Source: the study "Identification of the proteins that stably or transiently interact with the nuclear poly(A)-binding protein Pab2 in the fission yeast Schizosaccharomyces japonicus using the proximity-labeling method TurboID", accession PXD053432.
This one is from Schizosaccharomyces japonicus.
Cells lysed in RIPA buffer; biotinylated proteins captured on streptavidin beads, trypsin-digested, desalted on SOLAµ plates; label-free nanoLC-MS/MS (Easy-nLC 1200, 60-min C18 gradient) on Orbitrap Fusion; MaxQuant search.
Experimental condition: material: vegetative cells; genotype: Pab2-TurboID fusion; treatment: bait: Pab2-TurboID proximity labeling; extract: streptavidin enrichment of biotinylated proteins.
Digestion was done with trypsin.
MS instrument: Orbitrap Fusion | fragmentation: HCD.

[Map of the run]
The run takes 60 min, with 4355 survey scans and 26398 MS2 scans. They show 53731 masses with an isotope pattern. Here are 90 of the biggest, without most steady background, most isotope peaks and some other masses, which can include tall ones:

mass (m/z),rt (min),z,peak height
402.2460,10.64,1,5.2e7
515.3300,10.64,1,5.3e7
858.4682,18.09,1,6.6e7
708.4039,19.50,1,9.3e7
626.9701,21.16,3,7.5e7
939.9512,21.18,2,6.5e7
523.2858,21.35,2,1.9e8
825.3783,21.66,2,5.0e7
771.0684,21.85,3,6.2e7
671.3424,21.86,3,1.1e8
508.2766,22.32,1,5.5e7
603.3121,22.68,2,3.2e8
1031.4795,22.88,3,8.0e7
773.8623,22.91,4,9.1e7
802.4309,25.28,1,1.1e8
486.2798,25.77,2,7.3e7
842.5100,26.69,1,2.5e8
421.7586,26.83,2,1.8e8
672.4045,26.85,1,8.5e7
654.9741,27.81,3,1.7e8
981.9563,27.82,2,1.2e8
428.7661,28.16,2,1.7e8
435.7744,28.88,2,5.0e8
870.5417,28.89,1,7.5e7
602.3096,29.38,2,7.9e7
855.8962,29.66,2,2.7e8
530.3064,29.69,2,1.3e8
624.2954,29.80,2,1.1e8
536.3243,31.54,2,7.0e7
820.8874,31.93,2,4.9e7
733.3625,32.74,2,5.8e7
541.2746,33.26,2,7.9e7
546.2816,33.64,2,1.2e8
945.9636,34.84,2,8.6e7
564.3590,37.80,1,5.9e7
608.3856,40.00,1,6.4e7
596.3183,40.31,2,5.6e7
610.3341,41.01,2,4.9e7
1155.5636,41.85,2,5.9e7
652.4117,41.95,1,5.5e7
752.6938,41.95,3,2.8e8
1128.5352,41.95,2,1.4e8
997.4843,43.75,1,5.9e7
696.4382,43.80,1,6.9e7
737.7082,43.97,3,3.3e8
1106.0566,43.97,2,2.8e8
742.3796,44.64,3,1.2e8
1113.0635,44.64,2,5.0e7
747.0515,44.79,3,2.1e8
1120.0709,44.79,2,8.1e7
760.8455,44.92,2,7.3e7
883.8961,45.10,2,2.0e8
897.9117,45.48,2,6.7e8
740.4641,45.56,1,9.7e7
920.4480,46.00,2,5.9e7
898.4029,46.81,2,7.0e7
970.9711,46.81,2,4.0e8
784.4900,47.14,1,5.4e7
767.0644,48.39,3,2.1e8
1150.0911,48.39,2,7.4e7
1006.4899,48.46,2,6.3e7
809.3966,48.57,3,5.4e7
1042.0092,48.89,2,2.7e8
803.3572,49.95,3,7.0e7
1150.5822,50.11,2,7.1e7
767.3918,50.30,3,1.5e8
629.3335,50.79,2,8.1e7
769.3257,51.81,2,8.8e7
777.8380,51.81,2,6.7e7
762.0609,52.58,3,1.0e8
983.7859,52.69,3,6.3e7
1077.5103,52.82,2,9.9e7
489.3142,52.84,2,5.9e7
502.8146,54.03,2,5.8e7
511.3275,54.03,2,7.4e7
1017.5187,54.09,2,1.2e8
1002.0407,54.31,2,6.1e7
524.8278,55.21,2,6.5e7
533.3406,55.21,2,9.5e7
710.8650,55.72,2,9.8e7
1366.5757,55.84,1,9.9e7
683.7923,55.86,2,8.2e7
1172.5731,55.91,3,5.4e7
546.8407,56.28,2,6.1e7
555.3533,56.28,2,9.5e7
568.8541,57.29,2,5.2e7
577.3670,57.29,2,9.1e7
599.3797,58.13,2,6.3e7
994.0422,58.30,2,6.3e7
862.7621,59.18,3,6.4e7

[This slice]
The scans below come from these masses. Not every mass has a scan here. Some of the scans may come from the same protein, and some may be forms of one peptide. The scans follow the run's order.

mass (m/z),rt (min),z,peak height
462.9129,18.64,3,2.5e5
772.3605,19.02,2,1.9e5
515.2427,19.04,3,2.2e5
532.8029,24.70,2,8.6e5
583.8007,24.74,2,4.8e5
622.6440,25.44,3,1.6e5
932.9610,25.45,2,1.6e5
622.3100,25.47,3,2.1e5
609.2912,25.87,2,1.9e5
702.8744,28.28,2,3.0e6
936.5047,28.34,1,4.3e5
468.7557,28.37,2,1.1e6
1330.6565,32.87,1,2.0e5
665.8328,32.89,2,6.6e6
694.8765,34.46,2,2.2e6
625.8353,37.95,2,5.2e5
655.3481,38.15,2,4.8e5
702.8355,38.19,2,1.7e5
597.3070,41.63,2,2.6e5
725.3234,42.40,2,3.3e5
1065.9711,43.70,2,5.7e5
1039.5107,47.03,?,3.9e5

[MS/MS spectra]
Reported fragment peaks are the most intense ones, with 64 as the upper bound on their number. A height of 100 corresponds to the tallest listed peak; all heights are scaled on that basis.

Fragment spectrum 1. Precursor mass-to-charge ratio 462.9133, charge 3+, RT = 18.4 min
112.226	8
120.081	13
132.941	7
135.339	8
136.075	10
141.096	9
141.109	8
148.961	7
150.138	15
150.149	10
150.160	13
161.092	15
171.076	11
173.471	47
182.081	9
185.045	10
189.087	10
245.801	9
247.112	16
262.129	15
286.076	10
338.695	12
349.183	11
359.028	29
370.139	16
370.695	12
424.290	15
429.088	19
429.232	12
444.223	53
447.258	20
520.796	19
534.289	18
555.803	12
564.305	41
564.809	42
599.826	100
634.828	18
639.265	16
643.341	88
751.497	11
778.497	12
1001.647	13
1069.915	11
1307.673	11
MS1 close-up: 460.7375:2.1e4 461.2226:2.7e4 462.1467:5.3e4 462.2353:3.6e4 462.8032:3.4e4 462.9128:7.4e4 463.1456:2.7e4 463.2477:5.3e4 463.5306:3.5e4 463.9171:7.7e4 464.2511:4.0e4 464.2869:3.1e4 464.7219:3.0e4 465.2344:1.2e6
Best hit: TSASFHRPNTLR
Confidence: 90%
Other possibilities: none in contention
What each peak is: 447.258 -> y7²⁺, 520.796 -> y8²⁺, 564.305 -> y9²⁺, 599.826 -> y10²⁺, 643.341 -> y11²⁺, 429.232 -> y11³⁺, 189.087 -> b2, 634.828 -> y11-NH3²⁺, 171.076 -> b2-H2O, 161.092 -> a2, 120.081 -> imm(F), 564.809 -> y9²⁺ 13C

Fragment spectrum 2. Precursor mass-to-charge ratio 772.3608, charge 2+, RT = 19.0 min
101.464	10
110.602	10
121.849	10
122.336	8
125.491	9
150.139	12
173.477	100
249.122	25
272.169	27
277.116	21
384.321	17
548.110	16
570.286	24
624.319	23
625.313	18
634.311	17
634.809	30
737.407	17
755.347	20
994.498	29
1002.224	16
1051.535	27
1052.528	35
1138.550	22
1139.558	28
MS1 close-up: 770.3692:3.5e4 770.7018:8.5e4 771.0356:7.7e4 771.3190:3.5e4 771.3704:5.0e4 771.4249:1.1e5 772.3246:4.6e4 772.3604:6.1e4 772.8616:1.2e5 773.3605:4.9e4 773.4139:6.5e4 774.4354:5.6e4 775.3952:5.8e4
Best hit: FEESGGAEIQSHPR
Confidence: 99%
Other possibilities: none in contention
What each peak is: 272.169 -> y2, 624.319 -> y5, 737.407 -> y6, 994.498 -> y9, 1051.535 -> y10, 1138.550 -> y11, 634.311 -> y12²⁺, 277.116 -> b2, 249.122 -> a2, 1139.558 -> y11 13C

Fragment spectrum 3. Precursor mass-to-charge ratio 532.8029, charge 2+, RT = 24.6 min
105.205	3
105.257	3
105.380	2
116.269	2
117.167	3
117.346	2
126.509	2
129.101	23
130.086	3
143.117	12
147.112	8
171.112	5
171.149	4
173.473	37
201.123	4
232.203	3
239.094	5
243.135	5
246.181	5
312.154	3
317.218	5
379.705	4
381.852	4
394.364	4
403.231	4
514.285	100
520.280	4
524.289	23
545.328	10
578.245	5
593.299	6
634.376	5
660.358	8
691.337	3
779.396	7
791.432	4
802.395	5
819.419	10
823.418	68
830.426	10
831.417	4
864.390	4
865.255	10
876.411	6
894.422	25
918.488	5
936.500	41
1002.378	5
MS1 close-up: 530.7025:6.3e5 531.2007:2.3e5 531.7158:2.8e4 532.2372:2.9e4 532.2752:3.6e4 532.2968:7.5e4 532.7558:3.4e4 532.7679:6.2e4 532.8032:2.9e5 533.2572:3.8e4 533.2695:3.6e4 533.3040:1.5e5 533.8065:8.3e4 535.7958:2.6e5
Best hit: KLYDVEAVK
Confidence: 99%
Other possibilities: none in contention
What each peak is: 147.112 -> y1, 246.181 -> y2, 317.218 -> y3, 545.328 -> y5, 660.358 -> y6, 823.418 -> y7, 936.500 -> y8, 520.280 -> b4, 819.419 -> b7, 918.488 -> b8, 129.101 -> y1-H2O, 130.086 -> y1-NH3, 802.395 -> b7-NH3, 791.432 -> a7, 524.289 -> p-NH3²⁺

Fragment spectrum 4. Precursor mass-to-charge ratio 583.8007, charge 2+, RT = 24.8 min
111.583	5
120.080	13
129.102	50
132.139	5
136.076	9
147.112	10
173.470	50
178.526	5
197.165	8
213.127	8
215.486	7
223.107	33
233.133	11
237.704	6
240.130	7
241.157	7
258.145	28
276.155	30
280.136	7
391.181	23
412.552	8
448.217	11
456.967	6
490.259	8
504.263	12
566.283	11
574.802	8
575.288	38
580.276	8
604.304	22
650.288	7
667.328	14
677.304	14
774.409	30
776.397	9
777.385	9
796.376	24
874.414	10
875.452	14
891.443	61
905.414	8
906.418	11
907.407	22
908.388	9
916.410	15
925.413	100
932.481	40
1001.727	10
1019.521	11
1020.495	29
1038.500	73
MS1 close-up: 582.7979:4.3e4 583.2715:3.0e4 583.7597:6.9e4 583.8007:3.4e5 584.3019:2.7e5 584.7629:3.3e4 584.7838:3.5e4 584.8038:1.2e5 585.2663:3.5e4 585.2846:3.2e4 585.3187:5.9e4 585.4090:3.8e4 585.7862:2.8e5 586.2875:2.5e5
Best hit: KIEEYLDEK
Confidence: 99%
Other possibilities: none in contention
What each peak is: 147.112 -> y1, 276.155 -> y2, 391.181 -> y3, 504.263 -> y4, 667.328 -> y5, 796.376 -> y6, 925.413 -> y7, 1038.500 -> y8, 891.443 -> b7, 1020.495 -> b8, 129.102 -> y1-H2O, 258.145 -> y2-H2O, 907.407 -> y7-H2O, 908.388 -> y7-NH3, 874.414 -> b7-NH3, 575.288 -> p-NH3²⁺, 136.076 -> imm(Y)
Further peaks fit a co-eluting peptide: FSGTGINSEVR [z=2] - 490.259 -> y4, 604.304 -> y5, 774.409 -> y7, 875.452 -> y8, 932.481 -> y9

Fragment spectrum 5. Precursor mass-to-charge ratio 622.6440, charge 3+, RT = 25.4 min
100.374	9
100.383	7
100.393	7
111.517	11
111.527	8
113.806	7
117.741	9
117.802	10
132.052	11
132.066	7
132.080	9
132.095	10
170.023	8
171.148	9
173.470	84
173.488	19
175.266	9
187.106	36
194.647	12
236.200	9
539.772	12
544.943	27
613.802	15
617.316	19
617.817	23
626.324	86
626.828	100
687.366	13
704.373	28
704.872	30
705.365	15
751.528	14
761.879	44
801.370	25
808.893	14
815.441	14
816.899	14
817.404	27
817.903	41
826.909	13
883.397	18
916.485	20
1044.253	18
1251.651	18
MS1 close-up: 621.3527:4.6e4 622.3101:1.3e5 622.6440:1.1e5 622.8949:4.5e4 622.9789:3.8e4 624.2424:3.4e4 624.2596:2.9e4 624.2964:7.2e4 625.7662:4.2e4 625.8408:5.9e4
Best hit: DVQDGVPTHTQEQAALR as its M+1 isotope
Confidence: 90%
Other possibilities: none in contention
What each peak is: 687.366 -> y6, 815.441 -> y7, 916.485 -> y8, 1251.651 -> y11, 626.324 -> y11²⁺, 704.373 -> y13²⁺, 761.879 -> y14²⁺, 617.316 -> y11-H2O²⁺, 617.817 -> y11-NH3²⁺, 816.899 -> y15-H2O²⁺, 817.404 -> y15-NH3²⁺, 187.106 -> a2, 626.828 -> y11²⁺ 13C, 704.872 -> y13²⁺ 13C, 817.903 -> y15-NH3²⁺ 13C

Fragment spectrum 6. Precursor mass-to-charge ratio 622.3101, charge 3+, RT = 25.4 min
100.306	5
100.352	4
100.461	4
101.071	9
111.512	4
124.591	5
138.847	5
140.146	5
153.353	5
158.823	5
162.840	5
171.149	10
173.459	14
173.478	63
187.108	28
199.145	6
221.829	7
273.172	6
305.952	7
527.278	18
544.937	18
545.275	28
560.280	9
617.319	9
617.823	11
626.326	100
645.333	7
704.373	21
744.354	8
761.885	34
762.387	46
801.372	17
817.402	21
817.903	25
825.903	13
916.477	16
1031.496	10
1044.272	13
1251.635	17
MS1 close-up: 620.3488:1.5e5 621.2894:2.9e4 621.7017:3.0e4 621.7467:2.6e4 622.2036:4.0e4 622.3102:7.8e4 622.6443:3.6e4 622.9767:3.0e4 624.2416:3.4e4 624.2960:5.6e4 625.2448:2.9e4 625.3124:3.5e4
Best hit: DVQDGVPTHTQEQAALR
Confidence: 90%
Other possibilities: none in contention
What each peak is: 916.477 -> y8, 527.278 -> y9²⁺, 1251.635 -> y11, 626.326 -> y11²⁺, 704.373 -> y13²⁺, 761.885 -> y14²⁺, 825.903 -> y15²⁺, 617.319 -> y11-H2O²⁺, 617.823 -> y11-NH3²⁺, 817.402 -> y15-NH3²⁺, 187.108 -> a2, 101.071 -> imm(Q), 762.387 -> y14²⁺ 13C, 817.903 -> y15-NH3²⁺ 13C

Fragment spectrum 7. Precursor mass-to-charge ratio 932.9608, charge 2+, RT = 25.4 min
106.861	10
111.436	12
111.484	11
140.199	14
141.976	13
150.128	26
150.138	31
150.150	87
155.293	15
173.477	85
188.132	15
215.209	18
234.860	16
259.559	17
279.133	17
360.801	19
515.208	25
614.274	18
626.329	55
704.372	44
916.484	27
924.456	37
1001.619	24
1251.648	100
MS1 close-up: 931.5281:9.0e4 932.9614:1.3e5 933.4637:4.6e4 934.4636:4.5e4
The same neutral mass as scan 6, at another charge and at about the same time. The peaks in common include that scan's y8, y11, y11²⁺ and y13²⁺.
Best hit: DVQDGVPTHTQEQAALR
Confidence: 90%
Other possibilities: none in contention
What each peak is: 916.484 -> y8, 1251.648 -> y11, 626.329 -> y11²⁺, 704.372 -> y13²⁺, 515.208 -> b5, 614.274 -> b6, 924.456 -> p-NH3²⁺

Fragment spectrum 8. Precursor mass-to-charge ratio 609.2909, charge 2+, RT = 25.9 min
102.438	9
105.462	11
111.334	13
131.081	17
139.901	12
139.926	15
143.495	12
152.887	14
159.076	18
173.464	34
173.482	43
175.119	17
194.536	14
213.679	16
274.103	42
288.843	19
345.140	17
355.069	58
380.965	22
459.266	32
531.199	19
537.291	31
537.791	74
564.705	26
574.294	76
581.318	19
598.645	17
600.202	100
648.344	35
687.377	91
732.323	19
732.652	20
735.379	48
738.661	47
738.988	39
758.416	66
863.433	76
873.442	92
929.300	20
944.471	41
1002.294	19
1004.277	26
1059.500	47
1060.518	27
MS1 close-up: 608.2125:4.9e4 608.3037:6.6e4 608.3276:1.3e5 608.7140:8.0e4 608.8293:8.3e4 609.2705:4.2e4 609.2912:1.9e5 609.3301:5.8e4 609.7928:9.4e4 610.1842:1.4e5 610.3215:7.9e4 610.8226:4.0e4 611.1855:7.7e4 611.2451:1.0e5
Best hit: SADADALDVANR
Confidence: 99%
Other possibilities: none in contention
What each peak is: 175.119 -> y1, 459.266 -> y4, 574.294 -> y5, 687.377 -> y6, 758.416 -> y7, 873.442 -> y8, 944.471 -> y9, 1059.500 -> y10, 159.076 -> b2, 274.103 -> b3, 345.140 -> b4, 531.199 -> b6, 131.081 -> a2

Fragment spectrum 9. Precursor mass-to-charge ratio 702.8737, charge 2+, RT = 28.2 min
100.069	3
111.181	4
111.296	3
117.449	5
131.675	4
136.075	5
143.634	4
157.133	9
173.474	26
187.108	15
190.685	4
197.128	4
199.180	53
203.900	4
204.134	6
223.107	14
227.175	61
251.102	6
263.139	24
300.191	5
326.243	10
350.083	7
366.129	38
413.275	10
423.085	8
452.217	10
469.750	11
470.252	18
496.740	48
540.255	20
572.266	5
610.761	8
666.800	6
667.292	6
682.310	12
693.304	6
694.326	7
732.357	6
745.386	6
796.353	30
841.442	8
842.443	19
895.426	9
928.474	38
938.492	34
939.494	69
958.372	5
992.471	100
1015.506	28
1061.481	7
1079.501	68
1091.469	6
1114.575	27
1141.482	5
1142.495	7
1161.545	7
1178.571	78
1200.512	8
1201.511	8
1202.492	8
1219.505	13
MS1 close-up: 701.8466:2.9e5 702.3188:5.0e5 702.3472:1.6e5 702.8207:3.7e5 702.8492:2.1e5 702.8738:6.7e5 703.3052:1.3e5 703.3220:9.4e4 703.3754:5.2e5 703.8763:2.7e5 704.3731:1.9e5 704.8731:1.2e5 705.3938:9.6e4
Best hit: IIVSPVNTESAM[Oxidation]K
Confidence: 99%
Other possibilities: none in contention
What each peak is: 452.217 -> y4, 682.310 -> y6, 796.353 -> y7, 895.426 -> y8, 992.471 -> y9, 496.740 -> y9²⁺, 1079.501 -> y10, 540.255 -> y10²⁺, 1178.571 -> y11, 227.175 -> b2, 326.243 -> b3, 413.275 -> b4, 732.357 -> y7-CH4SO, 928.474 -> y9-CH4SO, 1015.506 -> y10-CH4SO, 1114.575 -> y11-CH4SO, 1161.545 -> y11-NH3, 199.180 -> a2, 187.108 -> internal-VS, 197.128 -> internal-PV, 300.191 -> internal-IVS

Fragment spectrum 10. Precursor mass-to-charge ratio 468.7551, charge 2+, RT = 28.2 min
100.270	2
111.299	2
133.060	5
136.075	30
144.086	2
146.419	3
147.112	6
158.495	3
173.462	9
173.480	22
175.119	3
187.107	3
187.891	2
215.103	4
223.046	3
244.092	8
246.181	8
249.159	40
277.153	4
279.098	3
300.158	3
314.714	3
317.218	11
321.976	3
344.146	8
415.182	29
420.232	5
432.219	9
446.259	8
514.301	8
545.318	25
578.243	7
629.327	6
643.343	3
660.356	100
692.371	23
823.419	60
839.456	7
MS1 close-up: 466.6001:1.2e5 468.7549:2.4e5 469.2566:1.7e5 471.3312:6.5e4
Against scan 3, this peptide measures about 128.10 Da lighter. The peaks in common include scan 3's y1, y2, y3, y6 and y7.
Best hit: LYDVEAVK
Confidence: 99%
Other possibilities: none in contention
What each peak is: 147.112 -> y1, 246.181 -> y2, 317.218 -> y3, 446.259 -> y4, 660.356 -> y6, 823.419 -> y7, 277.153 -> b2, 249.159 -> a2, 187.107 -> internal-DV-CO, 215.103 -> internal-DV, 279.098 -> internal-YD, 344.146 -> internal-DVE, 415.182 -> internal-DVEA, 136.075 -> imm(Y)

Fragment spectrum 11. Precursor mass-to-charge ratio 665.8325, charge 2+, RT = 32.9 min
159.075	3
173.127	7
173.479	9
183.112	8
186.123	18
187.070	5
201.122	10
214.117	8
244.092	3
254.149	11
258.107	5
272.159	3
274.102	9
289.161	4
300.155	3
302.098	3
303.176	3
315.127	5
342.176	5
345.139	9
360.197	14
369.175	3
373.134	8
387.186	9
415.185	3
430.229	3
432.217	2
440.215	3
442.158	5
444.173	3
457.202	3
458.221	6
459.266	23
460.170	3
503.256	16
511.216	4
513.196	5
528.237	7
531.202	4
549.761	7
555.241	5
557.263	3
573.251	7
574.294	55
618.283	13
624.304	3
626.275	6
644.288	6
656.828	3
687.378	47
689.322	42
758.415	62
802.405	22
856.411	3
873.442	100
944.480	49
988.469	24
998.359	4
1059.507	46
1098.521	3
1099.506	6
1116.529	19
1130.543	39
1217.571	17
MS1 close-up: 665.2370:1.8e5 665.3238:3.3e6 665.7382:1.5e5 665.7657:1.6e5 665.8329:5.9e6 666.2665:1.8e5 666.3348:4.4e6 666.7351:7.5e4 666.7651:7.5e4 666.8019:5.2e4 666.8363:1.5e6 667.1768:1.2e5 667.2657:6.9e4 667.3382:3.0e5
Relative to scan 8, the neutral mass is about 113.08 Da heavier. Recurring here: that scan's y4, y5, y6, y7, y8, y9 and y10. Shifted by that mass: that scan's b2 to 272.159 (b3 here), b3 to 387.186 (b4 here), b4 to 458.221 (b5 here), b6 to 644.288 (b7 here).
Best hit: LSADADALDVANR
Confidence: 99%
Other possibilities: none in contention
What each peak is: 289.161 -> y2, 360.197 -> y3, 459.266 -> y4, 574.294 -> y5, 687.378 -> y6, 758.415 -> y7, 873.442 -> y8, 944.480 -> y9, 1059.507 -> y10, 1130.543 -> y11, 1217.571 -> y12, 201.122 -> b2, 272.159 -> b3, 387.186 -> b4, 458.221 -> b5, 573.251 -> b6, 644.288 -> b7, 557.263 -> y5-NH3, 856.411 -> y8-NH3, 183.112 -> b2-H2O, 254.149 -> b3-H2O, 369.175 -> b4-H2O, 440.215 -> b5-H2O, 555.241 -> b6-H2O, 626.275 -> b7-H2O, 173.127 -> a2, 430.229 -> a5, 656.828 -> p-H2O²⁺, 159.075 -> internal-SA, 187.070 -> internal-AD, 258.107 -> internal-ADA, 274.102 -> internal-SAD, 300.155 -> internal-DAL, 302.098 -> internal-DAD, 345.139 -> internal-SADA, 373.134 -> internal-ADAD, 415.185 -> internal-DALD

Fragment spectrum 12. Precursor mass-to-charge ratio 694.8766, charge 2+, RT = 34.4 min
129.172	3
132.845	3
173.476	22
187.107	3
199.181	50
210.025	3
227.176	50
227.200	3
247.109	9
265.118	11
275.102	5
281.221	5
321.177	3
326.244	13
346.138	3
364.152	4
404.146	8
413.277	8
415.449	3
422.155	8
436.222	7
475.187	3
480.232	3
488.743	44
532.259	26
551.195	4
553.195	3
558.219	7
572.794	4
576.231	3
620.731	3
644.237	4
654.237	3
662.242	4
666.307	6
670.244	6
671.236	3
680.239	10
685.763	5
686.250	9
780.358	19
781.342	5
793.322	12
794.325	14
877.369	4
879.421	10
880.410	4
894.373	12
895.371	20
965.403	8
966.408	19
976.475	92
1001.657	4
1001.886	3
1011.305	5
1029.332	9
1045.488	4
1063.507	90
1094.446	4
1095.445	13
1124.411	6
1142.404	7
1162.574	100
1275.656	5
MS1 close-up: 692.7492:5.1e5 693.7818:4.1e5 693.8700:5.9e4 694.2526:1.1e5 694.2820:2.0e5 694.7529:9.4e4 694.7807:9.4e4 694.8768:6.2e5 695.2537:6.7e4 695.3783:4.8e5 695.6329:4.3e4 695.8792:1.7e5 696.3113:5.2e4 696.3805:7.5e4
Relative to scan 9, this peptide measures about 15.99 Da lighter. Shared peaks include scan 9's b2, b3 and b4. Moved by the same mass: scan 9's y4 to 436.222, y6 to 666.307, y7 to 780.358, y8 to 879.421, y9 to 976.475.
Best hit: IIVSPVNTESAMK
Confidence: 99%
Other possibilities: none in contention
What each peak is: 436.222 -> y4, 666.307 -> y6, 780.358 -> y7, 879.421 -> y8, 976.475 -> y9, 488.743 -> y9²⁺, 1063.507 -> y10, 532.259 -> y10²⁺, 1162.574 -> y11, 1275.656 -> y12, 227.176 -> b2, 326.244 -> b3, 413.277 -> b4, 480.232 -> y9-NH3²⁺, 1045.488 -> y10-H2O, 572.794 -> y11-H2O²⁺, 199.181 -> a2, 187.107 -> internal-VS

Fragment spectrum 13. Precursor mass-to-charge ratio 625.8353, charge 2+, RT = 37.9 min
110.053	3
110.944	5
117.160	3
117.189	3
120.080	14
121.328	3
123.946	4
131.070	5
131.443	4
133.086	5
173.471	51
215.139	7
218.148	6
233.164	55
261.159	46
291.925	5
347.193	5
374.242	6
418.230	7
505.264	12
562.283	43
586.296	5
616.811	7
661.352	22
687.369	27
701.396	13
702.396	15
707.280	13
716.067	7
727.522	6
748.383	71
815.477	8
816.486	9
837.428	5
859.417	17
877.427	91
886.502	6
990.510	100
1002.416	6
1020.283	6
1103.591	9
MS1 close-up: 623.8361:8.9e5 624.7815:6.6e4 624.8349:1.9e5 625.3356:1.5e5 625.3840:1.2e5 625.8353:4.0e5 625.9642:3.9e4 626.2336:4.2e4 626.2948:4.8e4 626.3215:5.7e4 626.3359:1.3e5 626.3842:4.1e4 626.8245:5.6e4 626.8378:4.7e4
Best hit: FLIESVGSAEAK
Confidence: 99%
Other possibilities: none in contention
What each peak is: 218.148 -> y2, 347.193 -> y3, 418.230 -> y4, 505.264 -> y5, 562.283 -> y6, 661.352 -> y7, 748.383 -> y8, 877.427 -> y9, 990.510 -> y10, 1103.591 -> y11, 261.159 -> b2, 374.242 -> b3, 859.417 -> y9-H2O, 233.164 -> a2, 120.080 -> imm(F)

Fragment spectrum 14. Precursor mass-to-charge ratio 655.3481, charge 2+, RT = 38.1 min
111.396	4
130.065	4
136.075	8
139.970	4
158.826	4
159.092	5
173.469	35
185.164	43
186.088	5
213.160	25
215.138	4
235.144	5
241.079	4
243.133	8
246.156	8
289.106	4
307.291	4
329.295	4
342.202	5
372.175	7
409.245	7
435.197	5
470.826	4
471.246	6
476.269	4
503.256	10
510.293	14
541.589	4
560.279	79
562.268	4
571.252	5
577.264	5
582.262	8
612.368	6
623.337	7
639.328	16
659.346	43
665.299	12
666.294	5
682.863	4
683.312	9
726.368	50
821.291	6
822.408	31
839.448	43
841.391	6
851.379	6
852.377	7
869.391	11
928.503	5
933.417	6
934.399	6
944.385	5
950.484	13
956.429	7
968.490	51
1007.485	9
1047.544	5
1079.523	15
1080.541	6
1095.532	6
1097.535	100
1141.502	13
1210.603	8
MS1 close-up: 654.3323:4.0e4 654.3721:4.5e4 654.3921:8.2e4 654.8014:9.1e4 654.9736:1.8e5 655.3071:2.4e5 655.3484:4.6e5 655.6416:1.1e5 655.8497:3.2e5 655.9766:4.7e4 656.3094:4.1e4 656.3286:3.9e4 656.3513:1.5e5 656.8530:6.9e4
Best hit: VLEELSETYVK
Confidence: 99%
Other possibilities: none in contention
What each peak is: 409.245 -> y3, 510.293 -> y4, 639.328 -> y5, 726.368 -> y6, 839.448 -> y7, 968.490 -> y8, 1097.535 -> y9, 1210.603 -> y10, 213.160 -> b2, 342.202 -> b3, 471.246 -> b4, 950.484 -> y8-H2O, 1079.523 -> y9-H2O, 185.164 -> a2, 215.138 -> internal-LE-CO, 243.133 -> internal-LE, 372.175 -> internal-LEE, 136.075 -> imm(Y)
Further peaks fit a co-eluting peptide: NAHSATTWSGQYVGGAEAR [z=3] - 186.088 -> b2, 246.156 -> y2, 503.256 -> y5, 560.279 -> y6, 582.262 -> b6, 659.346 -> y7, 683.312 -> b7, 822.408 -> y8, 869.391 -> b8, 1007.485 -> y10, 1141.502 -> b11

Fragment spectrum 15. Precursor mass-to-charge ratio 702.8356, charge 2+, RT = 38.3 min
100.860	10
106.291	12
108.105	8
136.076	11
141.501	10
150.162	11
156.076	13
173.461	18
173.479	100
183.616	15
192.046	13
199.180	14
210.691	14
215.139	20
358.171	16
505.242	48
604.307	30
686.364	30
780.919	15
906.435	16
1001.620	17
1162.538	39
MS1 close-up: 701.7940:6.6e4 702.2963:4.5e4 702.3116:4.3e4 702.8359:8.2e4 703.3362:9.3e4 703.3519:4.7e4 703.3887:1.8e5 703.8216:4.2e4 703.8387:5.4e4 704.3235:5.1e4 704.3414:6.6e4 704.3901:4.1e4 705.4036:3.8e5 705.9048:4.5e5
Best hit: IEDDNTLVFTTH
Confidence: 90%
Other possibilities: none in contention
What each peak is: 156.076 -> y1, 358.171 -> y3, 505.242 -> y4, 604.307 -> y5, 1162.538 -> y10, 215.139 -> a2

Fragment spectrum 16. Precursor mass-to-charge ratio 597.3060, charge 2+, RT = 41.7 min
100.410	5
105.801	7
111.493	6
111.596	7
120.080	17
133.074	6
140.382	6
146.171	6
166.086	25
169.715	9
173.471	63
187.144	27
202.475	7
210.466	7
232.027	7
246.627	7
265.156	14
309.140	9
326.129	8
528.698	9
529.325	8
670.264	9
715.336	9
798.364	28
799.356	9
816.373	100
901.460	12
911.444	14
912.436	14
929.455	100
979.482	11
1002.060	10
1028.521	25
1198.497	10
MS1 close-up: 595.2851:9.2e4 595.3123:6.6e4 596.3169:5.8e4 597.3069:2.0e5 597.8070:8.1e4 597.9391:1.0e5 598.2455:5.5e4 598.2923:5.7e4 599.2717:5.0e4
Best hit: KIEDDNTLVF
Confidence: 80%
Other possibilities: none in contention
What each peak is: 166.086 -> y1, 265.156 -> y2, 715.336 -> b6, 816.373 -> b7, 929.455 -> b8, 1028.521 -> b9, 798.364 -> b7-H2O, 799.356 -> b7-NH3, 911.444 -> b8-H2O, 912.436 -> b8-NH3, 901.460 -> a8, 120.080 -> imm(F)

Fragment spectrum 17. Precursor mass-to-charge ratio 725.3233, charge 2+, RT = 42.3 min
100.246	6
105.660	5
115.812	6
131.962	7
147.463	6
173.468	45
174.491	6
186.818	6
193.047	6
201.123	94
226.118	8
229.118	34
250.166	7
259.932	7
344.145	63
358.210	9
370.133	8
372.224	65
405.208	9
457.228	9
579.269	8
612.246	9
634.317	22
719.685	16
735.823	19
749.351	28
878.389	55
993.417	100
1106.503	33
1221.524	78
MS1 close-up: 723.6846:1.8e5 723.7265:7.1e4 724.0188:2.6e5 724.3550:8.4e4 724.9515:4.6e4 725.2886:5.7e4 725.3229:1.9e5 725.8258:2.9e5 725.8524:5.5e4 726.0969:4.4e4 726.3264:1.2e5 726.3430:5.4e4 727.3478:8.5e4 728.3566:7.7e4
Best hit: DIDLDEDFDPQK
Confidence: 99%
Other possibilities: none in contention
What each peak is: 372.224 -> y3, 634.317 -> y5, 749.351 -> y6, 878.389 -> y7, 993.417 -> y8, 1106.503 -> y9, 1221.524 -> y10, 229.118 -> b2, 344.145 -> b3, 457.228 -> b4, 201.123 -> a2, 226.118 -> internal-PQ

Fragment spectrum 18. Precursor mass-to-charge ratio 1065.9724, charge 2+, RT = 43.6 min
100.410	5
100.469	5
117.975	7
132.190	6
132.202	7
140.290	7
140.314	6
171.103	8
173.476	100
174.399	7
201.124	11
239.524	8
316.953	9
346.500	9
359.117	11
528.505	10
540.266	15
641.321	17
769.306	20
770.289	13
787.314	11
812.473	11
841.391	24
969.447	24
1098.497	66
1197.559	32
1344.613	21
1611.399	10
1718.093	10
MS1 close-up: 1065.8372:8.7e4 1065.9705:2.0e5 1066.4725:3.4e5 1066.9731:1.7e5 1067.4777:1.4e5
Best hit: EVAEDNEFVEQAETYETK
Confidence: 90%
Other possibilities: none in contention
What each peak is: 540.266 -> y4, 641.321 -> y5, 841.391 -> y7, 969.447 -> y8, 1098.497 -> y9, 1197.559 -> y10, 1344.613 -> y11, 787.314 -> b7, 769.306 -> b7-H2O, 770.289 -> b7-NH3, 201.124 -> a2, 359.117 -> internal-EDN

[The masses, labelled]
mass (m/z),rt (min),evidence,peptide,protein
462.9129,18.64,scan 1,TSASFHRPNTLR,rpl25b
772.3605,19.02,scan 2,FEESGGAEIQSHPR,kri1
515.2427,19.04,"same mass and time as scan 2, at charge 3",FEESGGAEIQSHPR,kri1
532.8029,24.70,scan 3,KLYDVEAVK,rpl25b
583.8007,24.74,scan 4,KIEEYLDEK,kri1
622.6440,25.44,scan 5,DVQDGVPTHTQEQAALR as its M+1 isotope,kri1
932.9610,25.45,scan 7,DVQDGVPTHTQEQAALR,kri1
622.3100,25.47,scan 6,DVQDGVPTHTQEQAALR,kri1
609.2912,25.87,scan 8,SADADALDVANR,rpl25b
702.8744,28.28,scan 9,IIVSPVNTESAM[Oxidation]K,rpl25b
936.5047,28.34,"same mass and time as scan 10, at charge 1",LYDVEAVK,rpl25b
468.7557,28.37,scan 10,LYDVEAVK,rpl25b
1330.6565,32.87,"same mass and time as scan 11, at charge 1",LSADADALDVANR,rpl25b
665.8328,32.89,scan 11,LSADADALDVANR,rpl25b
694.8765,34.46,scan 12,IIVSPVNTESAMK,rpl25b
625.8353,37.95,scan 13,FLIESVGSAEAK,kri1
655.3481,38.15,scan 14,VLEELSETYVK,kri1
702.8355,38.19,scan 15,IEDDNTLVFTTH,rpl25b
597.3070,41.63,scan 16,KIEDDNTLVF (uncertain),"rpl25b, if the peptide is right"
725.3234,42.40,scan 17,DIDLDEDFDPQK,kri1
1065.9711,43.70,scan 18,EVAEDNEFVEQAETYETK,kri1
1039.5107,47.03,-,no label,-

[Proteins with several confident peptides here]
- Scans 1, 3, 8, 9, 10, 11, 12 and 15: 7 peptides of 60S ribosomal protein L25 (rpl25b, B6K1B5). These scans cover residues 27-38, 61-73, 75-86, 100-108 and 125-137 of its 141 residues. Scan 16 may belong here too.
- Scans 2, 4, 5, 6, 7, 13, 14, 17 and 18: 7 peptides of Krr family protein (kri1, B6JX38). These scans cover residues 173-189, 232-243, 245-255, 305-322, 327-340, 406-417 and 487-495 of its 578 residues.